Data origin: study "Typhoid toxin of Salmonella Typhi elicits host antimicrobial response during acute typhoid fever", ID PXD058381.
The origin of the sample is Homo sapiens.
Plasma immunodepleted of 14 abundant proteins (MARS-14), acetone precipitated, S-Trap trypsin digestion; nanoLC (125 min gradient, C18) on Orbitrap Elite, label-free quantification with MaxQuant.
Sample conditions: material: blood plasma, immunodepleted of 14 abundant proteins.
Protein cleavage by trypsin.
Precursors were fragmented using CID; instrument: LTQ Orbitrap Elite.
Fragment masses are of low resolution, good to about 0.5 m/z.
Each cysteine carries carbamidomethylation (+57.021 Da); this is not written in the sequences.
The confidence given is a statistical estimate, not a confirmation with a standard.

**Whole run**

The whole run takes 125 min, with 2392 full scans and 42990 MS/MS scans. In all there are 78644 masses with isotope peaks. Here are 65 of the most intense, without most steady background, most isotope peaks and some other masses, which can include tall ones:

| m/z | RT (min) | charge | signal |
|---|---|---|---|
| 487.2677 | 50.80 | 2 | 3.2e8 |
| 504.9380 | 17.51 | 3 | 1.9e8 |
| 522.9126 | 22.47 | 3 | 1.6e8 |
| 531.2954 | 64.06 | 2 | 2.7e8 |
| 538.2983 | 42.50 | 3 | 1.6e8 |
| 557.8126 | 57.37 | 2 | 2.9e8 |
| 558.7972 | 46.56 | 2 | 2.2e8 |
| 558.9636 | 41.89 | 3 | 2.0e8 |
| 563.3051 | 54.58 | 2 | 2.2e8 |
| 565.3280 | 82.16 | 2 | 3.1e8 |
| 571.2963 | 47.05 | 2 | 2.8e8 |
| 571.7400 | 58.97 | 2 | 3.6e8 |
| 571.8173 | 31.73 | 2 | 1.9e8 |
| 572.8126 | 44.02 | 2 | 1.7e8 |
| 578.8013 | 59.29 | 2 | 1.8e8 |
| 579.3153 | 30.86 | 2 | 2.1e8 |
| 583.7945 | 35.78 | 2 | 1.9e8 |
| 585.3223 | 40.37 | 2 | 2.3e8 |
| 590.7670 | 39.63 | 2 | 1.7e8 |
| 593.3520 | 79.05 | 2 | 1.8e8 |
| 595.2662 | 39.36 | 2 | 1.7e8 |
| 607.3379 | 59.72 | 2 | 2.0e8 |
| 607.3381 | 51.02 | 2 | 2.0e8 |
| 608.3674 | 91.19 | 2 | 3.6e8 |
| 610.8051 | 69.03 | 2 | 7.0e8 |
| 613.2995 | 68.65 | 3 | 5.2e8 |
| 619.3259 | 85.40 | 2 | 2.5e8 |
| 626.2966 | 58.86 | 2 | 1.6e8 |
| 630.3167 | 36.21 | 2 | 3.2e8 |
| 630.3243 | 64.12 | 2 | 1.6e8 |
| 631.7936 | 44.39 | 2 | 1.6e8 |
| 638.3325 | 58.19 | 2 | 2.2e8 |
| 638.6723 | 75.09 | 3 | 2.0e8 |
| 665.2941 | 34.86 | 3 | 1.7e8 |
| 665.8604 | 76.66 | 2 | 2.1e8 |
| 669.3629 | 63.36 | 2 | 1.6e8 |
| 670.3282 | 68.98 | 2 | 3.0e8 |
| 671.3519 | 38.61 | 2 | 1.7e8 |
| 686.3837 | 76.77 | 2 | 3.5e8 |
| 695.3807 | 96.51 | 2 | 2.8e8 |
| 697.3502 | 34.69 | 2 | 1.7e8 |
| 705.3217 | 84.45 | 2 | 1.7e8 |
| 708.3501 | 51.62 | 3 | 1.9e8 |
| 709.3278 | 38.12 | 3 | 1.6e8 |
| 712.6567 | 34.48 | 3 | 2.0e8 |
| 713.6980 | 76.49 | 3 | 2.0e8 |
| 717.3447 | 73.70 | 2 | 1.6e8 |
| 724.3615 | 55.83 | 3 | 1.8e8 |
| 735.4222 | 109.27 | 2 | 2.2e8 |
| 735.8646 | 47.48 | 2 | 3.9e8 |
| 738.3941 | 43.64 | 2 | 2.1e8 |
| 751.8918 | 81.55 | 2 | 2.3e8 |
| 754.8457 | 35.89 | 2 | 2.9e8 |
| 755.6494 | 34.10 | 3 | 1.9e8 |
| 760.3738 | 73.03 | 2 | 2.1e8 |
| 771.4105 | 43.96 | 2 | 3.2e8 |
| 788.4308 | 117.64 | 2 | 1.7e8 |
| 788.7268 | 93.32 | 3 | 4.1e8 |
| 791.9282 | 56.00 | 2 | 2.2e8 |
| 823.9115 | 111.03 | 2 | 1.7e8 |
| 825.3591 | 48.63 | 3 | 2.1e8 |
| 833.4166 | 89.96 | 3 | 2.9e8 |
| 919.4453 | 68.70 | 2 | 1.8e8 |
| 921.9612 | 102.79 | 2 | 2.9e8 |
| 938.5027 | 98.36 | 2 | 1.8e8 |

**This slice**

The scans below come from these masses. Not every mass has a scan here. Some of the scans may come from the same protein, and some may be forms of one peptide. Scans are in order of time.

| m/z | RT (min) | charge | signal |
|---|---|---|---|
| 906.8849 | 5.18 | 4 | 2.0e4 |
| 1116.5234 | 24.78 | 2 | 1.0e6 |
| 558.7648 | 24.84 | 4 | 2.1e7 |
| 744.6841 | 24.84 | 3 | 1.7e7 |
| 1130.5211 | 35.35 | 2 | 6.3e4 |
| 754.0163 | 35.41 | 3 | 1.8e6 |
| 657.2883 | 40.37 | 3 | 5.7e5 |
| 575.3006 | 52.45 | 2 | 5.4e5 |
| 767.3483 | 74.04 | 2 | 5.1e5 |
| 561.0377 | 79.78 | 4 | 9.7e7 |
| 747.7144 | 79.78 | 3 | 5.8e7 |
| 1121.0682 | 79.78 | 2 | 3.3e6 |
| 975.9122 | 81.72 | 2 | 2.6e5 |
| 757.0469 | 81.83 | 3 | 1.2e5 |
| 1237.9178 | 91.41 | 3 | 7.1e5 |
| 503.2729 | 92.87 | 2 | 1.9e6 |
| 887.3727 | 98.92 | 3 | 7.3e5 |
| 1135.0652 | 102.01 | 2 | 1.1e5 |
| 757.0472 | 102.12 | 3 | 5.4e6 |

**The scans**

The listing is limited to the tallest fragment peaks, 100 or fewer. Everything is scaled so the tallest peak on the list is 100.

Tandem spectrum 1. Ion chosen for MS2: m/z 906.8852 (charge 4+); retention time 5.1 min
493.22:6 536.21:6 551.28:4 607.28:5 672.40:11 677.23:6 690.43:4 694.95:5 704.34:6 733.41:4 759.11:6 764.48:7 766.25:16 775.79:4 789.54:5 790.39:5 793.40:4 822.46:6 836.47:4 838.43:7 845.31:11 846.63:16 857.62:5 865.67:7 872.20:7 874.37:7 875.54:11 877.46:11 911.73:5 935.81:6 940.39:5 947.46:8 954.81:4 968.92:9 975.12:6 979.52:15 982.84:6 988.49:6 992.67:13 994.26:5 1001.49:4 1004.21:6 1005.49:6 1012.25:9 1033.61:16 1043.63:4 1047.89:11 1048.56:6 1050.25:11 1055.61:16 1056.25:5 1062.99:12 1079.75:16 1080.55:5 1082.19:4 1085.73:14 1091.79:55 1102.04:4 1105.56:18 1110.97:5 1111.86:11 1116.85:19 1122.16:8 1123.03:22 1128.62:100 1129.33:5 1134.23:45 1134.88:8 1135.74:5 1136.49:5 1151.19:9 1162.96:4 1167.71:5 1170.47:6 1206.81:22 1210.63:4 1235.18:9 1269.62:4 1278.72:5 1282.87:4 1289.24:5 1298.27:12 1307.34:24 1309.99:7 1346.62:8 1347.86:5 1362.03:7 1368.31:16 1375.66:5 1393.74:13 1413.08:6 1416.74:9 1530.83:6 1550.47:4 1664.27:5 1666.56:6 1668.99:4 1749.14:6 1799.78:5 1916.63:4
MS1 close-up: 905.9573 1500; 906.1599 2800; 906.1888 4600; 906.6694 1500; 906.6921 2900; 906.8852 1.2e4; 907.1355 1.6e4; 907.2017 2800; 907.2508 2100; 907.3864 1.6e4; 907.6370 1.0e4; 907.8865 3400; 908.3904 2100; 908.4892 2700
Labelled peaks: 789.54: y7 | 1393.74: y14 | 1530.83: y15 | 1055.61: y21(2+) | 1162.96: y23(2+) | 1206.81: y24(2+) | 1235.18: y25(2+) | 1278.72: y26(2+) | 1307.34: y27(2+) | 979.52: y30(3+) | 1033.61: y31(3+) | 1091.79: y33(3+) | 1134.23: y34(3+) | 690.43: b6 | 875.54: b8 | 845.31: b17(2+) | 1047.89: b21(2+) | 1116.85: b22(2+) | 1368.31: b28(2+) | 1105.56: b34(3+) | 1151.19: b35(3+) | 1001.49: y9-17 | 1298.27: y27-18(2+) | 672.40: b6-18 | 1012.25: y20(2+) or b9
First choice: SHQSSYGQHGSGSSQSSGYGQHGSSSGQTSGFGQ(+0.98)HR, toss-up, 55%; alternatively SHQSSYGQHGSGSSQSSGYGQHGSSSGQ(+0.98)TSGFGQHR, long shot, 15%; alternatively SHQSSYGQHGSGSSQSSGYGQHGSSSGQTSGFGQHR as its M+1 isotope, long shot, 5%; alternatively SHQSSYGQHGSGSSQSSGYGQ(+0.98)HGSSSGQTSGFGQHR, long shot, 5%
Protein: Filaggrin-2 (FLG2, Q5D862), a common contaminant, if the peptide is right

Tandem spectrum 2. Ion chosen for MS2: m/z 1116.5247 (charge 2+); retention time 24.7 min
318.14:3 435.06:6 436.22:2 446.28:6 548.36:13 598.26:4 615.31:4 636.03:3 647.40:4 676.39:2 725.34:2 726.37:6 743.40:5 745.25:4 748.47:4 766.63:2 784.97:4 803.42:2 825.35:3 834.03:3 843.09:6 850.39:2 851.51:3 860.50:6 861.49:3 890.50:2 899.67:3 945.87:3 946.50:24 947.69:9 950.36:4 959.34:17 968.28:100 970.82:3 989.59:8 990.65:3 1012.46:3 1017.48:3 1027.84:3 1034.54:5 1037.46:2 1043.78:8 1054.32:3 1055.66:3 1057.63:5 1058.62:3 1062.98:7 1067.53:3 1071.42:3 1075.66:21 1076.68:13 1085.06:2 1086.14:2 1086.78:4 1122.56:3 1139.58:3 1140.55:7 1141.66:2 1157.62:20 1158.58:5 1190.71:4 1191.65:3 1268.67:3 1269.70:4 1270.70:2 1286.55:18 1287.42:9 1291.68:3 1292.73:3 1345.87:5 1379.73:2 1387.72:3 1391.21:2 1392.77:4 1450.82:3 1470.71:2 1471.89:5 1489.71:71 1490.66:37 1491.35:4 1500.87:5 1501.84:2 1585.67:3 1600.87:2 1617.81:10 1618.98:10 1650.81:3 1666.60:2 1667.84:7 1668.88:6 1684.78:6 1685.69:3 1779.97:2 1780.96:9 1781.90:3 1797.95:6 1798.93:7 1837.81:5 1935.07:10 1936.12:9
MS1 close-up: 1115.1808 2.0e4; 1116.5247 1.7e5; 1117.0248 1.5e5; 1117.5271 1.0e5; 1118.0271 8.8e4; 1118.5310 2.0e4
Labelled peaks: 548.36: y4 | 647.40: y5 | 748.47: y6 | 946.50: y8 | 1075.66: y9 | 1190.71: y10 | 1291.68: y11 | 1392.77: y12 | 1489.71: y13 | 1617.81: y14 | 1780.96: y15 | 1935.07: y17 | 968.28: y17(2+) | 615.31: b5 | 743.40: b6 | 1157.62: b10 | 1286.55: b11 | 1585.67: b14 | 1684.78: b15 | 1797.95: b16 | 1043.78: b18(2+) | 1057.63: y9-18 | 1471.89: y13-18 | 1600.87: y14-17 | 959.34: y17-18(2+) | 725.34: b6-18 | 726.37: b6-17 | 1139.58: b10-18 | 1140.55: b10-17 | 1268.67: b11-18 | 1269.70: b11-17 | 1667.84: b15-17 | 1779.97: b16-18 | 947.69: y8 isotope | 1076.68: y9 isotope | 1141.66: b10-17 isotope | 1158.58: b10 isotope | 1191.65: y10 isotope | 1270.70: b11-17 isotope | 1287.42: b11 isotope | 1292.73: y11 isotope | 1490.66: y13 isotope | 1618.98: y14 isotope | 1668.88: b15-17 isotope | 1685.69: b15 isotope | 1781.90: y15 isotope | 1798.93: b16 isotope | 1936.12: y17 isotope
First choice: CHPGYKPTTDEPTTVICQK, near certain, 99%
Protein: C4b-binding protein alpha chain (C4BPA, P04003)

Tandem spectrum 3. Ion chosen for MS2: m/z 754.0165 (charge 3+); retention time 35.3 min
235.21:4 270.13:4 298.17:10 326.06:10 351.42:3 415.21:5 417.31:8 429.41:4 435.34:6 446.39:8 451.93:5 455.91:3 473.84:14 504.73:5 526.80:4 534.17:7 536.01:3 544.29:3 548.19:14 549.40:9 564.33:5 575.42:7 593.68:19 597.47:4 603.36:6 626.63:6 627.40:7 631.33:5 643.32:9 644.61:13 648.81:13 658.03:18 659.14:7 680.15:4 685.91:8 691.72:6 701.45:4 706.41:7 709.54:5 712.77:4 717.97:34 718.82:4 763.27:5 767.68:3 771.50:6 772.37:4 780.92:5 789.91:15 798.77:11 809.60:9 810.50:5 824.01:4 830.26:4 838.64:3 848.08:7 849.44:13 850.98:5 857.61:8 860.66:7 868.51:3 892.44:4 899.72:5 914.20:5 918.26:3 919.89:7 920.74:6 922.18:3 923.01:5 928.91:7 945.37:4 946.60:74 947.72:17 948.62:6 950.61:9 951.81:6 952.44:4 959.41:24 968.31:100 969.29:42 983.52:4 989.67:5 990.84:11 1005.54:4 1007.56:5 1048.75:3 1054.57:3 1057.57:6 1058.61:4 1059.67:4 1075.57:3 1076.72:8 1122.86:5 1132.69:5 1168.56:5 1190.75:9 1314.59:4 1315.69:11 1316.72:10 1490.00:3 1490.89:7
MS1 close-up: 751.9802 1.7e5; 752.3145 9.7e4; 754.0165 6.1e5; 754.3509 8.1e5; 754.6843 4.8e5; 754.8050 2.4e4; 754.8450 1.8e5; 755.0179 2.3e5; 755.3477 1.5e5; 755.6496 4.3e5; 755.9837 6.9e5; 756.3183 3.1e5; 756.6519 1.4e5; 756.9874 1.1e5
Against scan 2, the neutral mass is about 27.99 Da heavier. The peaks in common include scan 2's y4, y8, y9, y10 and y17(2+). Shifted by that mass: scan 2's b5 to 643.32, b11 to 1314.59.
Labelled peaks: 435.34: y3 | 548.19: y4 | 849.44: y7 | 946.60: y8 | 473.84: y8(2+) | 1075.57: y9 | 1190.75: y10 | 809.60: y14(2+) | 968.31: y17(2+) | 326.06: b2 | 643.32: b5 | 868.51: b7 | 593.68: b10(2+) | 1314.59: b11 | 658.03: b11(2+) | 706.41: b12(2+) | 952.44: b8-17 | 648.81: b11-18(2+) | 298.17: a2 | 798.77: b14-18(2+) or b14-17(2+) | 959.41: y17-18(2+) or y17-17(2+) | 947.72: y8 isotope
First choice: (+27.99)-CHPGYKPTTDEPTTVICQK, very likely, 85%
Protein: C4b-binding protein alpha chain (C4BPA, P04003)

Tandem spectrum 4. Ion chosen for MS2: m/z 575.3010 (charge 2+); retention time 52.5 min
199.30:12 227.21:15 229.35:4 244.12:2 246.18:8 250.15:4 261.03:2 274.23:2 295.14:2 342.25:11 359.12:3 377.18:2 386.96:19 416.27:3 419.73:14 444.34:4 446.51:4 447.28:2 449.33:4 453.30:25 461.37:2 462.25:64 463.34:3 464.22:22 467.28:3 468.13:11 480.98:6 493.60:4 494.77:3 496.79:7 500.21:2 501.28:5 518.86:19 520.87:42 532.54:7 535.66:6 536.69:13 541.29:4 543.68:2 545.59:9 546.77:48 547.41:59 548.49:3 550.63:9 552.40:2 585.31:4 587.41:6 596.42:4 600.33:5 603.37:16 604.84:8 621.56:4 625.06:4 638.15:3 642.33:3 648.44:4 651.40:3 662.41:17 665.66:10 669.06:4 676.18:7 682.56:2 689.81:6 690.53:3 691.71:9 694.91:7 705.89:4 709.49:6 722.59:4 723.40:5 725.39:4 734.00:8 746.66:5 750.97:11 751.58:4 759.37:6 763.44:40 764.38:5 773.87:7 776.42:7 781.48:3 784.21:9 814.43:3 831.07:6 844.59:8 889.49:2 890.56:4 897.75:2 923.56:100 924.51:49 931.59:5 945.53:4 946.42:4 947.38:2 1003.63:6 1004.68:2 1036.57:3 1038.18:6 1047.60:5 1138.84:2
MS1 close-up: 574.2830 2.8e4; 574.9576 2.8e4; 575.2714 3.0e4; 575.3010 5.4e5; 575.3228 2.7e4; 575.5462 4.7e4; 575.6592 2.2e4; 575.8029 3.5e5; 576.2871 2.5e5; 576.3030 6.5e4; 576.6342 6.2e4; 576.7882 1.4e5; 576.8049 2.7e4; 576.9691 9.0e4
Labelled peaks: 246.18: y2 | 547.41: y5 | 662.41: y6 | 763.44: y7 | 923.56: y8 | 462.25: y8(2+) | 1036.57: y9 | 518.86: y9(2+) | 227.21: b2 | 603.37: b5 | 1003.63: b9 | 453.30: y8-18(2+) | 585.31: b5-18 | 199.30: a2 | 548.49: y5 isotope | 764.38: y7 isotope | 924.51: y8 isotope | 1004.68: b9 isotope
First choice: LLCTDPGFVK, near certain, 99%
Protein: Mast/stem cell growth factor receptor Kit (KIT, P10721)

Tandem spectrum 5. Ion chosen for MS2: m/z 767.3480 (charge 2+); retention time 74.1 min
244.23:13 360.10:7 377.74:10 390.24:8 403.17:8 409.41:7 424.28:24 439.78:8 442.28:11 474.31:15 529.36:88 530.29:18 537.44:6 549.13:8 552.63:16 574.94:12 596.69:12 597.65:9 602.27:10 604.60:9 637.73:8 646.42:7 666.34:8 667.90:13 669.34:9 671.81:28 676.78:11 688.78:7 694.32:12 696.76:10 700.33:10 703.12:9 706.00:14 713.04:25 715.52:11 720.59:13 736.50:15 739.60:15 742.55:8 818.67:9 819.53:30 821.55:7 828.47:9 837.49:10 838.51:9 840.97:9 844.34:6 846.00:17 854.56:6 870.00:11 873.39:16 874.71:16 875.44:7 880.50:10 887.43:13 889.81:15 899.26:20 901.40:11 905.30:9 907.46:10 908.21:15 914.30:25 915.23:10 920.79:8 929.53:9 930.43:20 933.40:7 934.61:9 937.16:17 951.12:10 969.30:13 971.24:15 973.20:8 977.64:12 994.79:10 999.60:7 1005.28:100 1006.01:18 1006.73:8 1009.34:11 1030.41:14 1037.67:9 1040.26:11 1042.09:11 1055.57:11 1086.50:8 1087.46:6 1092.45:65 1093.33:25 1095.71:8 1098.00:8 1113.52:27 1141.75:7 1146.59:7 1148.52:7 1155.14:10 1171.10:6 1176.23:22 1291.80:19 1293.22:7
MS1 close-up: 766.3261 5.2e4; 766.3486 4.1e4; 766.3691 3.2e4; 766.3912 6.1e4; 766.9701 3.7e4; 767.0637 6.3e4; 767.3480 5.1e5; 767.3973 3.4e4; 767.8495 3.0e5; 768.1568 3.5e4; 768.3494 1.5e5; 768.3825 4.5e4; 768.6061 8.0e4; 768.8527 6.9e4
Labelled peaks: 244.23: y2 | 442.28: y4 | 529.36: y5 | 715.52: y6 | 901.40: y8 | 1030.41: y9 | 1291.80: y11 | 646.42: y11(2+) | 403.17: b3 | 819.53: b7 | 1005.28: b8 | 1092.45: b9 | 424.28: y4-18 | 530.29: y5 isotope | 1093.33: b9 isotope
First choice: (+27.99)-ITCTEEGWSPTPK, very likely, 90%
Protein: Complement factor H-related protein 5 (CFHR5, Q9BXR6) (or a close relative)

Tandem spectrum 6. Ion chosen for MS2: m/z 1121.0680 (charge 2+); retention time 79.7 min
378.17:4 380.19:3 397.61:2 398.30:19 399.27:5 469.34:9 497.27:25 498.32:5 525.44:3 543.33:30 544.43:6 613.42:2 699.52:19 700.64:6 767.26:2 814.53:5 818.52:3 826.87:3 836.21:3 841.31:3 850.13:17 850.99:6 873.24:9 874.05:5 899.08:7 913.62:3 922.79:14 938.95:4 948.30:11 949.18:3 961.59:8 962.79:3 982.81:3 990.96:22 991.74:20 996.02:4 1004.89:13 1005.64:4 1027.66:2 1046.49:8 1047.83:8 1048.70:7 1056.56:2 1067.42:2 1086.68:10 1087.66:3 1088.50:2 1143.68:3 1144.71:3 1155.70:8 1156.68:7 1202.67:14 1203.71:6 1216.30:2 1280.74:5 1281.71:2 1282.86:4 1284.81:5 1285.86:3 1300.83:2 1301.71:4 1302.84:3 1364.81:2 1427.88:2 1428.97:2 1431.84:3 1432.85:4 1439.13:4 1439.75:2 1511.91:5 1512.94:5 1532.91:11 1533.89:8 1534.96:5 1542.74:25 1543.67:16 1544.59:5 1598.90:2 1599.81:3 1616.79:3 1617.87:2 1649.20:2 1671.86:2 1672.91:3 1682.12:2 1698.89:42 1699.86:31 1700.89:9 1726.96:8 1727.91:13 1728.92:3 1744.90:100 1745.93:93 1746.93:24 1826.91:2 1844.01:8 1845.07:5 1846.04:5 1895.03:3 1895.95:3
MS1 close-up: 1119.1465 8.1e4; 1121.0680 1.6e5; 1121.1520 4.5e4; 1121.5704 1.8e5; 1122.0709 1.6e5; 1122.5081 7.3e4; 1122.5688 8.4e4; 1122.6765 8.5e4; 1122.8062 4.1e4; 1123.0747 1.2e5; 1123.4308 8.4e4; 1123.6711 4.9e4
Labelled peaks: 543.33: y5 | 699.52: y7 | 814.53: y8 | 961.59: y9 | 1155.70: y11 | 1284.81: y12 | 1431.84: y13 | 1532.91: y14 | 1744.90: y16 | 873.24: y16(2+) | 1844.01: y17 | 922.79: y17(2+) | 990.96: y18(2+) | 1047.83: y19(2+) | 398.30: b3 | 497.27: b4 | 1086.68: b9 | 1143.68: b10 | 1280.74: b11 | 1427.88: b12 | 1542.74: b13 | 1599.81: b14 | 1698.89: b15 | 850.13: b15(2+) | 1895.03: b17 | 948.30: b17(2+) | 1004.89: b18(2+) | 525.44: y5-18 | 1726.96: y16-18 | 1727.91: y16-17 | 380.19: b3-18 | 469.34: a4 | 399.27: b3 isotope | 498.32: b4 isotope | 544.43: y5 isotope | 700.64: y7 isotope | 1087.66: b9 isotope | 1156.68: y11 isotope | 1281.71: b11 isotope | 1285.86: y12 isotope | 1428.97: b12 isotope | 1533.89: y14 isotope | 1543.67: b13 isotope | 1699.86: b15 isotope | 1728.92: y16-17 isotope | 1745.93: y16 isotope | 1845.07: y17 isotope | 1895.95: b17 isotope
First choice: FLHVPDTFEGHFDGVPVISK, near certain, 99%
Protein: Inter-alpha-trypsin inhibitor heavy chain H2 (ITIH2, P19823)

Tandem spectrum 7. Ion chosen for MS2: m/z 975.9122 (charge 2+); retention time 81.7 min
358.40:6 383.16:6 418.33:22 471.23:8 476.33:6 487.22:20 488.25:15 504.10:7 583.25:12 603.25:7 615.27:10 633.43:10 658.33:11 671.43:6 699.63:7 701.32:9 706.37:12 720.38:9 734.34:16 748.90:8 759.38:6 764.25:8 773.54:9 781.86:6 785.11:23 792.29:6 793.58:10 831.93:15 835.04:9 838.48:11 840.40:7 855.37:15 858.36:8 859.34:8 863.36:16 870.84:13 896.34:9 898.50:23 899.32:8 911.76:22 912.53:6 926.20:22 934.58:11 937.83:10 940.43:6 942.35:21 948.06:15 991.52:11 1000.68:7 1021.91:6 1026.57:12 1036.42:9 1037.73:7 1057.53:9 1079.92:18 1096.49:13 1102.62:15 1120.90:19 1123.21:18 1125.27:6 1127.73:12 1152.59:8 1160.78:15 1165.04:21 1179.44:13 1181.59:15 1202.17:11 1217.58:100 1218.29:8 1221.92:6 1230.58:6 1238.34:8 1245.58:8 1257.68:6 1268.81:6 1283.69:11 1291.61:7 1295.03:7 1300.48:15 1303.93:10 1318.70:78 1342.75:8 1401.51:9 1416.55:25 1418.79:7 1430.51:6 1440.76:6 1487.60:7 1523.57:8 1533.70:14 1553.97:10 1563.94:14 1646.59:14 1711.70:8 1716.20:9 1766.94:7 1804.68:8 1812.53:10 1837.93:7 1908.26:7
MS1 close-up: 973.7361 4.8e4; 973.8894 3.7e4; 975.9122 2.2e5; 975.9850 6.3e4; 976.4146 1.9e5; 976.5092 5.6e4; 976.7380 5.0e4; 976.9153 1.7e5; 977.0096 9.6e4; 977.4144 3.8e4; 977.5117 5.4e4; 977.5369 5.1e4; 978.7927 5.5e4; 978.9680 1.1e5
Labelled peaks: 418.33: y4 | 934.58: y8 | 991.52: y9 | 1217.58: y11 | 1318.70: y12 | 504.10: b3 | 734.34: b5 | 1533.70: b12 | 1646.59: b13 | 1804.68: b15 | 1102.62: y10-18 | 615.27: b4-18 | 942.35: b7-18 | 1416.55: b11-18 | 476.33: a3 | 706.37: a5
First choice: (+27.99)-CEWETPEGCEQVLTGK, likely, 80%
Protein: C4b-binding protein alpha chain (C4BPA, P04003), if the peptide is right

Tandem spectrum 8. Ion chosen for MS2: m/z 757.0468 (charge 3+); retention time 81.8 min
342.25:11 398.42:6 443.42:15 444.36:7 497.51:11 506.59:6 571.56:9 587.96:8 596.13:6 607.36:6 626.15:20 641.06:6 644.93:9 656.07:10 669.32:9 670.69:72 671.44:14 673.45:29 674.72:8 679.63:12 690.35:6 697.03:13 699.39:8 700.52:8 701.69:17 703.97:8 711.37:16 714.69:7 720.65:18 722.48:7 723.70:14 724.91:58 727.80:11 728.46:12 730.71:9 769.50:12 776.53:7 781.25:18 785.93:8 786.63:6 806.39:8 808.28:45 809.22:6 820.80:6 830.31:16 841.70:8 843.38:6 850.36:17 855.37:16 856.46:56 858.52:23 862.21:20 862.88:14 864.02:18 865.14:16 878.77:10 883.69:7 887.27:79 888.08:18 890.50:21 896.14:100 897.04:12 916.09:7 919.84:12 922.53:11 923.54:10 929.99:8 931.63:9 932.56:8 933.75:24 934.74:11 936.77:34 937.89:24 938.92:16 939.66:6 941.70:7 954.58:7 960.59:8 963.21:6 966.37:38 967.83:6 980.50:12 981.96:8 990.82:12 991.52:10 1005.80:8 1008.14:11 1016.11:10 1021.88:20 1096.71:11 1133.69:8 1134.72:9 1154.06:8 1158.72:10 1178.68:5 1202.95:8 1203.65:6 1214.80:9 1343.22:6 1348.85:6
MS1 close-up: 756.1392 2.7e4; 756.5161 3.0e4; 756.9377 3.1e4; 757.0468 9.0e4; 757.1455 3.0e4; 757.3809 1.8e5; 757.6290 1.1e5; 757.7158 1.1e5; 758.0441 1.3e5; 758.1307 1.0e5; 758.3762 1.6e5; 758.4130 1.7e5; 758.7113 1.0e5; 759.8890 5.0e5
Labelled peaks: none
First choice: unknown

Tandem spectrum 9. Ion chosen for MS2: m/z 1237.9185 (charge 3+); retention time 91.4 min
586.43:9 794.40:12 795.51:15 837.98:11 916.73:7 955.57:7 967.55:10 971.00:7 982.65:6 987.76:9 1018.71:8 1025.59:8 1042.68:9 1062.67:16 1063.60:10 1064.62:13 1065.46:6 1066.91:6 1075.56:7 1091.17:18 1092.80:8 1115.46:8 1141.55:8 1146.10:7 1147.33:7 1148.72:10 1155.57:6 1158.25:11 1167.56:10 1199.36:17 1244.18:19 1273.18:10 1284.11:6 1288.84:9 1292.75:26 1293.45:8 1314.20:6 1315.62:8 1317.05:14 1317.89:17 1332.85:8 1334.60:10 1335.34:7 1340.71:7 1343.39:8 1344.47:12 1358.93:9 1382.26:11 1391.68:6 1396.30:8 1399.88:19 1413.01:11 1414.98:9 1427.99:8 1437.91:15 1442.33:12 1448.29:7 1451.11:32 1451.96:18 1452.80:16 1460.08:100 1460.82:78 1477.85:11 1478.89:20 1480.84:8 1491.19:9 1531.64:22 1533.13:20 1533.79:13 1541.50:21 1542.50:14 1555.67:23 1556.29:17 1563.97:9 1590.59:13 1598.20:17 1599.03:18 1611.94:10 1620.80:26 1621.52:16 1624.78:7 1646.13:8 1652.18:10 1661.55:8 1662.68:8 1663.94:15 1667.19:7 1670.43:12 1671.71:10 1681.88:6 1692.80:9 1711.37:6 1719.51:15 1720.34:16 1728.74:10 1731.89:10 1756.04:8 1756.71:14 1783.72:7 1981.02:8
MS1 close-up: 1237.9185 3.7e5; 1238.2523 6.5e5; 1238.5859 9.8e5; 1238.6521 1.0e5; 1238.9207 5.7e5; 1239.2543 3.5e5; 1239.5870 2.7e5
Labelled peaks: 586.43: y6 | 916.73: y10 | 1340.71: y13 | 1477.85: y14 | 1624.78: y15 | 1981.02: y18 | 1091.17: y20(2+) | 1148.72: y21(2+) | 1460.08: y27(2+) | 1541.50: y28(2+) | 1598.20: y29(2+) | 1671.71: y30(2+) | 794.40: b6 | 1315.62: b11 | 1531.64: b13 | 1731.89: b15 | 987.76: b17(2+) | 971.00: b25(3+) | 1563.97: b27(2+) | 1719.51: b30(2+) | 1783.72: b32(2+) | 1460.82: y14-17 | 1199.36: y22(2+) or b10-17 | 1451.11: y27-18(2+) or y27-17(2+)
First choice: (+27.99)-NVQFNYPHTSVTDVTQNNFHNYFGGSEIVVAGK, likely, 75%
Protein: Inter-alpha-trypsin inhibitor heavy chain H2 (ITIH2, P19823), if the peptide is right

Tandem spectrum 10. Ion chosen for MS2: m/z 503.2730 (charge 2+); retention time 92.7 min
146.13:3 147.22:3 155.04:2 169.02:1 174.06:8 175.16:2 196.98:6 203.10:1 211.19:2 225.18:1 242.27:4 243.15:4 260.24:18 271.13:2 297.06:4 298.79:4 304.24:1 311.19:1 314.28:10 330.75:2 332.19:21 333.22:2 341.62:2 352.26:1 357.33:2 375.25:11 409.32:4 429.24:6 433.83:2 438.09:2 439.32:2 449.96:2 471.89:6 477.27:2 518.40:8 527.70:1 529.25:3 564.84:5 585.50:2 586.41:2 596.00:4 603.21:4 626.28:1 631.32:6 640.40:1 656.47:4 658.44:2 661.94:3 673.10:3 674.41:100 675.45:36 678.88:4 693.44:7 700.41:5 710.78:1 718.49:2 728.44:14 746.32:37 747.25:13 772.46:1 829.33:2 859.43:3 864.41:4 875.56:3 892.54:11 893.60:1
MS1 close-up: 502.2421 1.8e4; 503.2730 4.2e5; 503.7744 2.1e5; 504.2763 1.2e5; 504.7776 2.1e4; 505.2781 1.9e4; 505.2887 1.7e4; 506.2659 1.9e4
Labelled peaks: 675.45: y6 | 859.43: b8 | 314.28: b3-17 | 631.32: a6 | 260.24: y2 or b2 | 728.44: b7-18 or y7-18 | 746.32: y7 or b7
First choice: MQAINTSIK, toss-up, 55%
Protein: Isoform 4 of Transient receptor potential cation channel subfamily M member 8 (TRPM8, Q7Z2W7-4), if the peptide is right

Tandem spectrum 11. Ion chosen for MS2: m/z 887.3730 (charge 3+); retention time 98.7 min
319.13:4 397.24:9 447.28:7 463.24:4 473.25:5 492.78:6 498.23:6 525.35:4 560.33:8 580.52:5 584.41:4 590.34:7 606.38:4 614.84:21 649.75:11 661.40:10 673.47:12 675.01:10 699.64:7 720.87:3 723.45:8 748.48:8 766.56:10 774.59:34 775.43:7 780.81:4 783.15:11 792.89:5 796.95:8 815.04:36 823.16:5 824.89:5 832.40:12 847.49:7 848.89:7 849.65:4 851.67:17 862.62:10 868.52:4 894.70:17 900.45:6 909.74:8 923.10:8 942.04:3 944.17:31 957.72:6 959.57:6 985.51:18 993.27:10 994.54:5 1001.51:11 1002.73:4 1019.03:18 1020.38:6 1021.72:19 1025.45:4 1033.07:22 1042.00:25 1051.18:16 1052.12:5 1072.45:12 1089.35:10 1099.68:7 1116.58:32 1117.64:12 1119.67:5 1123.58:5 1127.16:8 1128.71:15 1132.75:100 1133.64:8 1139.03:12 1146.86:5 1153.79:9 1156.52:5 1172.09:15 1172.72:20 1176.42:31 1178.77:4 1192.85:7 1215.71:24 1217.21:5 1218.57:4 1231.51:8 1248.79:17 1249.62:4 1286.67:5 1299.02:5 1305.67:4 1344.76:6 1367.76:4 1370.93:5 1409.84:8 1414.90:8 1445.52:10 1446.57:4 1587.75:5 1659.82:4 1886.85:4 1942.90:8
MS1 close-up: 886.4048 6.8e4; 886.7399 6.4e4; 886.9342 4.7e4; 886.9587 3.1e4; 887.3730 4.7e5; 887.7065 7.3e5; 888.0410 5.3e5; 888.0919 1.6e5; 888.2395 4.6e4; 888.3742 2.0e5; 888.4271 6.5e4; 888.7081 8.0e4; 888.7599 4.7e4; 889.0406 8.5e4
Labelled peaks: 397.24: y3 | 560.33: y4 | 673.47: y5 | 774.59: y6 | 1001.51: y8 | 1116.58: y9 | 1215.71: y10 | 1344.76: y11 | 1445.52: b12 | 723.45: b12(2+) | 1659.82: b14 | 1886.85: b16 | 944.17: b16(2+) | 994.54: b17(2+) | 1051.18: b18(2+) | 1132.75: b19(2+) | 1176.42: b20(2+) | 1099.68: y9-17 | 1089.35: b10-98 | 1218.57: b11-98 | 649.75: b11-18(2+) | 985.51: b17-18(2+) | 1042.00: b18-18(2+) | 1123.58: b19-18(2+) | 1127.16: b20-98(2+) | 1248.79: b21-18(2+) | 894.70: b15(2+) or b16-98(2+) | 775.43: y6 isotope | 1117.64: y9 isotope
First choice: S(+79.97)LPGESEEM(+15.99)MEEVDQVTLYSYK, toss-up, 55%; alternatively SLPGES(+79.97)EEM(+15.99)MEEVDQVTLYSYK, long shot, 20%; alternatively SLPGES(+79.97)EEMM(+15.99)EEVDQVTLYSYK, long shot, 10%
Protein: Inter-alpha-trypsin inhibitor heavy chain H2 (ITIH2, P19823), if the peptide is right

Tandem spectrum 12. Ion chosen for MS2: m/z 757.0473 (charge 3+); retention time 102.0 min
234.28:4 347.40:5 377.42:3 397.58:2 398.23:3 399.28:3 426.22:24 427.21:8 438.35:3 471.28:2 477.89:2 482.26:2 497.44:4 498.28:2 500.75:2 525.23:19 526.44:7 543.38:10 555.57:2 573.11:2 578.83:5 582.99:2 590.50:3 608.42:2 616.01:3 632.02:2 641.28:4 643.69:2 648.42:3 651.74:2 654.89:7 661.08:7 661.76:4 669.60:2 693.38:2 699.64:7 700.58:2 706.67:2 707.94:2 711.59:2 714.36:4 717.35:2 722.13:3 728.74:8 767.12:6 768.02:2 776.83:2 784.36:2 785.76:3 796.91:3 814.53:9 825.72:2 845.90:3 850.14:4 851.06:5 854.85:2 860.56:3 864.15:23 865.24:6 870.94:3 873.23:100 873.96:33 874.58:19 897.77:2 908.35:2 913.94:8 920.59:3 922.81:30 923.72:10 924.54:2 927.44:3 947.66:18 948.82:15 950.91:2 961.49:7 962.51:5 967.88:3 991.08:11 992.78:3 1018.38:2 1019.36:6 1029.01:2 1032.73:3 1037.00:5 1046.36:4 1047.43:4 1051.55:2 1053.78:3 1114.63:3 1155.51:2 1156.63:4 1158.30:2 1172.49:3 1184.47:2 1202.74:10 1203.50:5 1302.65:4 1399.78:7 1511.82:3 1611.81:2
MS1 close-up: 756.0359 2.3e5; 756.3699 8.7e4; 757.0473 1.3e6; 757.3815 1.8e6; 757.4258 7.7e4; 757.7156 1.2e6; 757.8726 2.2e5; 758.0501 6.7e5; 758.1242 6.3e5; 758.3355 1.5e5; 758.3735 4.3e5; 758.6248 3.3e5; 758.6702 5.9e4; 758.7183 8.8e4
Against scan 6, this peptide measures about 28.00 Da heavier. Shared peaks include that scan's y5, y7, y9, y11, y16(2+), y17(2+) and y18(2+). Shifted by that mass: that scan's b3 to 426.22, b4 to 525.23, b9 to 1114.63.
Labelled peaks: 234.28: y2 | 347.40: y3 | 543.38: y5 | 699.64: y7 | 961.49: y9 | 1155.51: y11 | 767.12: y14(2+) | 873.23: y16(2+) | 922.81: y17(2+) | 991.08: y18(2+) | 426.22: b3 | 525.23: b4 | 1114.63: b9 | 654.89: b11(2+) | 728.74: b12(2+) | 398.23: a3 | 814.53: y8 or b14(2+) | 864.15: b15(2+) or y16-18(2+) | 427.21: b3 isotope | 700.58: y7 isotope | 962.51: y9 isotope
First choice: (+27.99)-FLHVPDTFEGHFDGVPVISK, very likely, 85%
Protein: Inter-alpha-trypsin inhibitor heavy chain H2 (ITIH2, P19823)

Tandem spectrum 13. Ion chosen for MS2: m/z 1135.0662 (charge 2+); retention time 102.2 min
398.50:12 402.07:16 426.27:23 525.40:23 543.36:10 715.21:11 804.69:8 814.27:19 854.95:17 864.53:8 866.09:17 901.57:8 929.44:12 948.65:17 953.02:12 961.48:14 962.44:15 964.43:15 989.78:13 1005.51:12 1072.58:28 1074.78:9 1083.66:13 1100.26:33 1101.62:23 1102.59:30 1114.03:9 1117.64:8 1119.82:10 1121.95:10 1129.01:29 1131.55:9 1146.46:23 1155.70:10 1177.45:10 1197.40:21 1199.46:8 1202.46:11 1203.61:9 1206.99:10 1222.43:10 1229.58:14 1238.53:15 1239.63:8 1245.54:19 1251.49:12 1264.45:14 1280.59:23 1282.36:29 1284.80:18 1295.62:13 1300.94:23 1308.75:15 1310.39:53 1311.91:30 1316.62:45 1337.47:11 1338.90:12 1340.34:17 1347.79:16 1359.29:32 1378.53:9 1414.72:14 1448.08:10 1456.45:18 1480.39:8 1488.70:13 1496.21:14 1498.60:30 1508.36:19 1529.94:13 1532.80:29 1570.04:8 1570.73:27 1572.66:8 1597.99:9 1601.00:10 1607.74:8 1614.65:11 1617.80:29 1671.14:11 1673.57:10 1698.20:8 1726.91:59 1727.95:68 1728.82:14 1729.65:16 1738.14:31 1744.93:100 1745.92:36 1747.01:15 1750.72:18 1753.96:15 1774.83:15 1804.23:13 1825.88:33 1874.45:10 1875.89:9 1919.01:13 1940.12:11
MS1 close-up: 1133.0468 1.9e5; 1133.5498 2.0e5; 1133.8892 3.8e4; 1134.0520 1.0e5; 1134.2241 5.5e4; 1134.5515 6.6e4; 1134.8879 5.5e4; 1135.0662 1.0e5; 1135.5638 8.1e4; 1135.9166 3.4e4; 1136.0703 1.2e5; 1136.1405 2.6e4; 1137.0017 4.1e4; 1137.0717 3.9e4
Labelled peaks: 543.36: y5 | 961.48: y9 | 1155.70: y11 | 1284.80: y12 | 1532.80: y14 | 1744.93: y16 | 426.27: b3 | 1308.75: b11 | 1570.73: b13 | 1726.91: b15 | 1414.72: y13-17 | 525.40: b4 or y5-18 | 1745.92: y16 isotope
First choice: (+27.99)-FLHVPDTFEGHFDGVPVISK, toss-up, 40%
Protein: Inter-alpha-trypsin inhibitor heavy chain H2 (ITIH2, P19823), if the peptide is right

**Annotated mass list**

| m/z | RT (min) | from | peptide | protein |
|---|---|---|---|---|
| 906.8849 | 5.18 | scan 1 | SHQSSYGQHGSGSSQSSGYGQHGSSSGQTSGFGQ(+0.98)HR (uncertain) | FLG2, a contaminant, if the peptide is right |
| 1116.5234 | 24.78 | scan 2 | CHPGYKPTTDEPTTVICQK | C4BPA |
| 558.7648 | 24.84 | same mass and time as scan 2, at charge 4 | CHPGYKPTTDEPTTVICQK | C4BPA |
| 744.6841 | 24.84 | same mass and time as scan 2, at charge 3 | CHPGYKPTTDEPTTVICQK | C4BPA |
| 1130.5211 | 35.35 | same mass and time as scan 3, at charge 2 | (+27.99)-CHPGYKPTTDEPTTVICQK | C4BPA |
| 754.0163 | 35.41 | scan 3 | (+27.99)-CHPGYKPTTDEPTTVICQK | C4BPA |
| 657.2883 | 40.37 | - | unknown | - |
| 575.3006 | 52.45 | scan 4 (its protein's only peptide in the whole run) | LLCTDPGFVK | KIT (rests on one peptide) |
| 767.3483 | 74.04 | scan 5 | (+27.99)-ITCTEEGWSPTPK | CFHR5 (or a close relative) |
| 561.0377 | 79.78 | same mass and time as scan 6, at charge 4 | FLHVPDTFEGHFDGVPVISK | ITIH2 |
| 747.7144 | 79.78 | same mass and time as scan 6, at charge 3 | FLHVPDTFEGHFDGVPVISK | ITIH2 |
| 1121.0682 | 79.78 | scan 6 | FLHVPDTFEGHFDGVPVISK | ITIH2 |
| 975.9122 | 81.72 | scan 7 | (+27.99)-CEWETPEGCEQVLTGK (uncertain) | C4BPA, if the peptide is right |
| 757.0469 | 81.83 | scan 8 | unknown | - |
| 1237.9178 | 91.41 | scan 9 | (+27.99)-NVQFNYPHTSVTDVTQNNFHNYFGGSEIVVAGK (uncertain) | ITIH2, if the peptide is right |
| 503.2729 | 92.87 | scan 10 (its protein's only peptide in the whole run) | MQAINTSIK (uncertain) | TRPM8, if the peptide is right (rests on one peptide) |
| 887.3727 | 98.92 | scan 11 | S(+79.97)LPGESEEM(+15.99)MEEVDQVTLYSYK (uncertain) | ITIH2, if the peptide is right |
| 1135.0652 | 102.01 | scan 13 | (+27.99)-FLHVPDTFEGHFDGVPVISK (only a guess) | ITIH2, if the peptide is right |
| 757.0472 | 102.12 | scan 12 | (+27.99)-FLHVPDTFEGHFDGVPVISK | ITIH2 |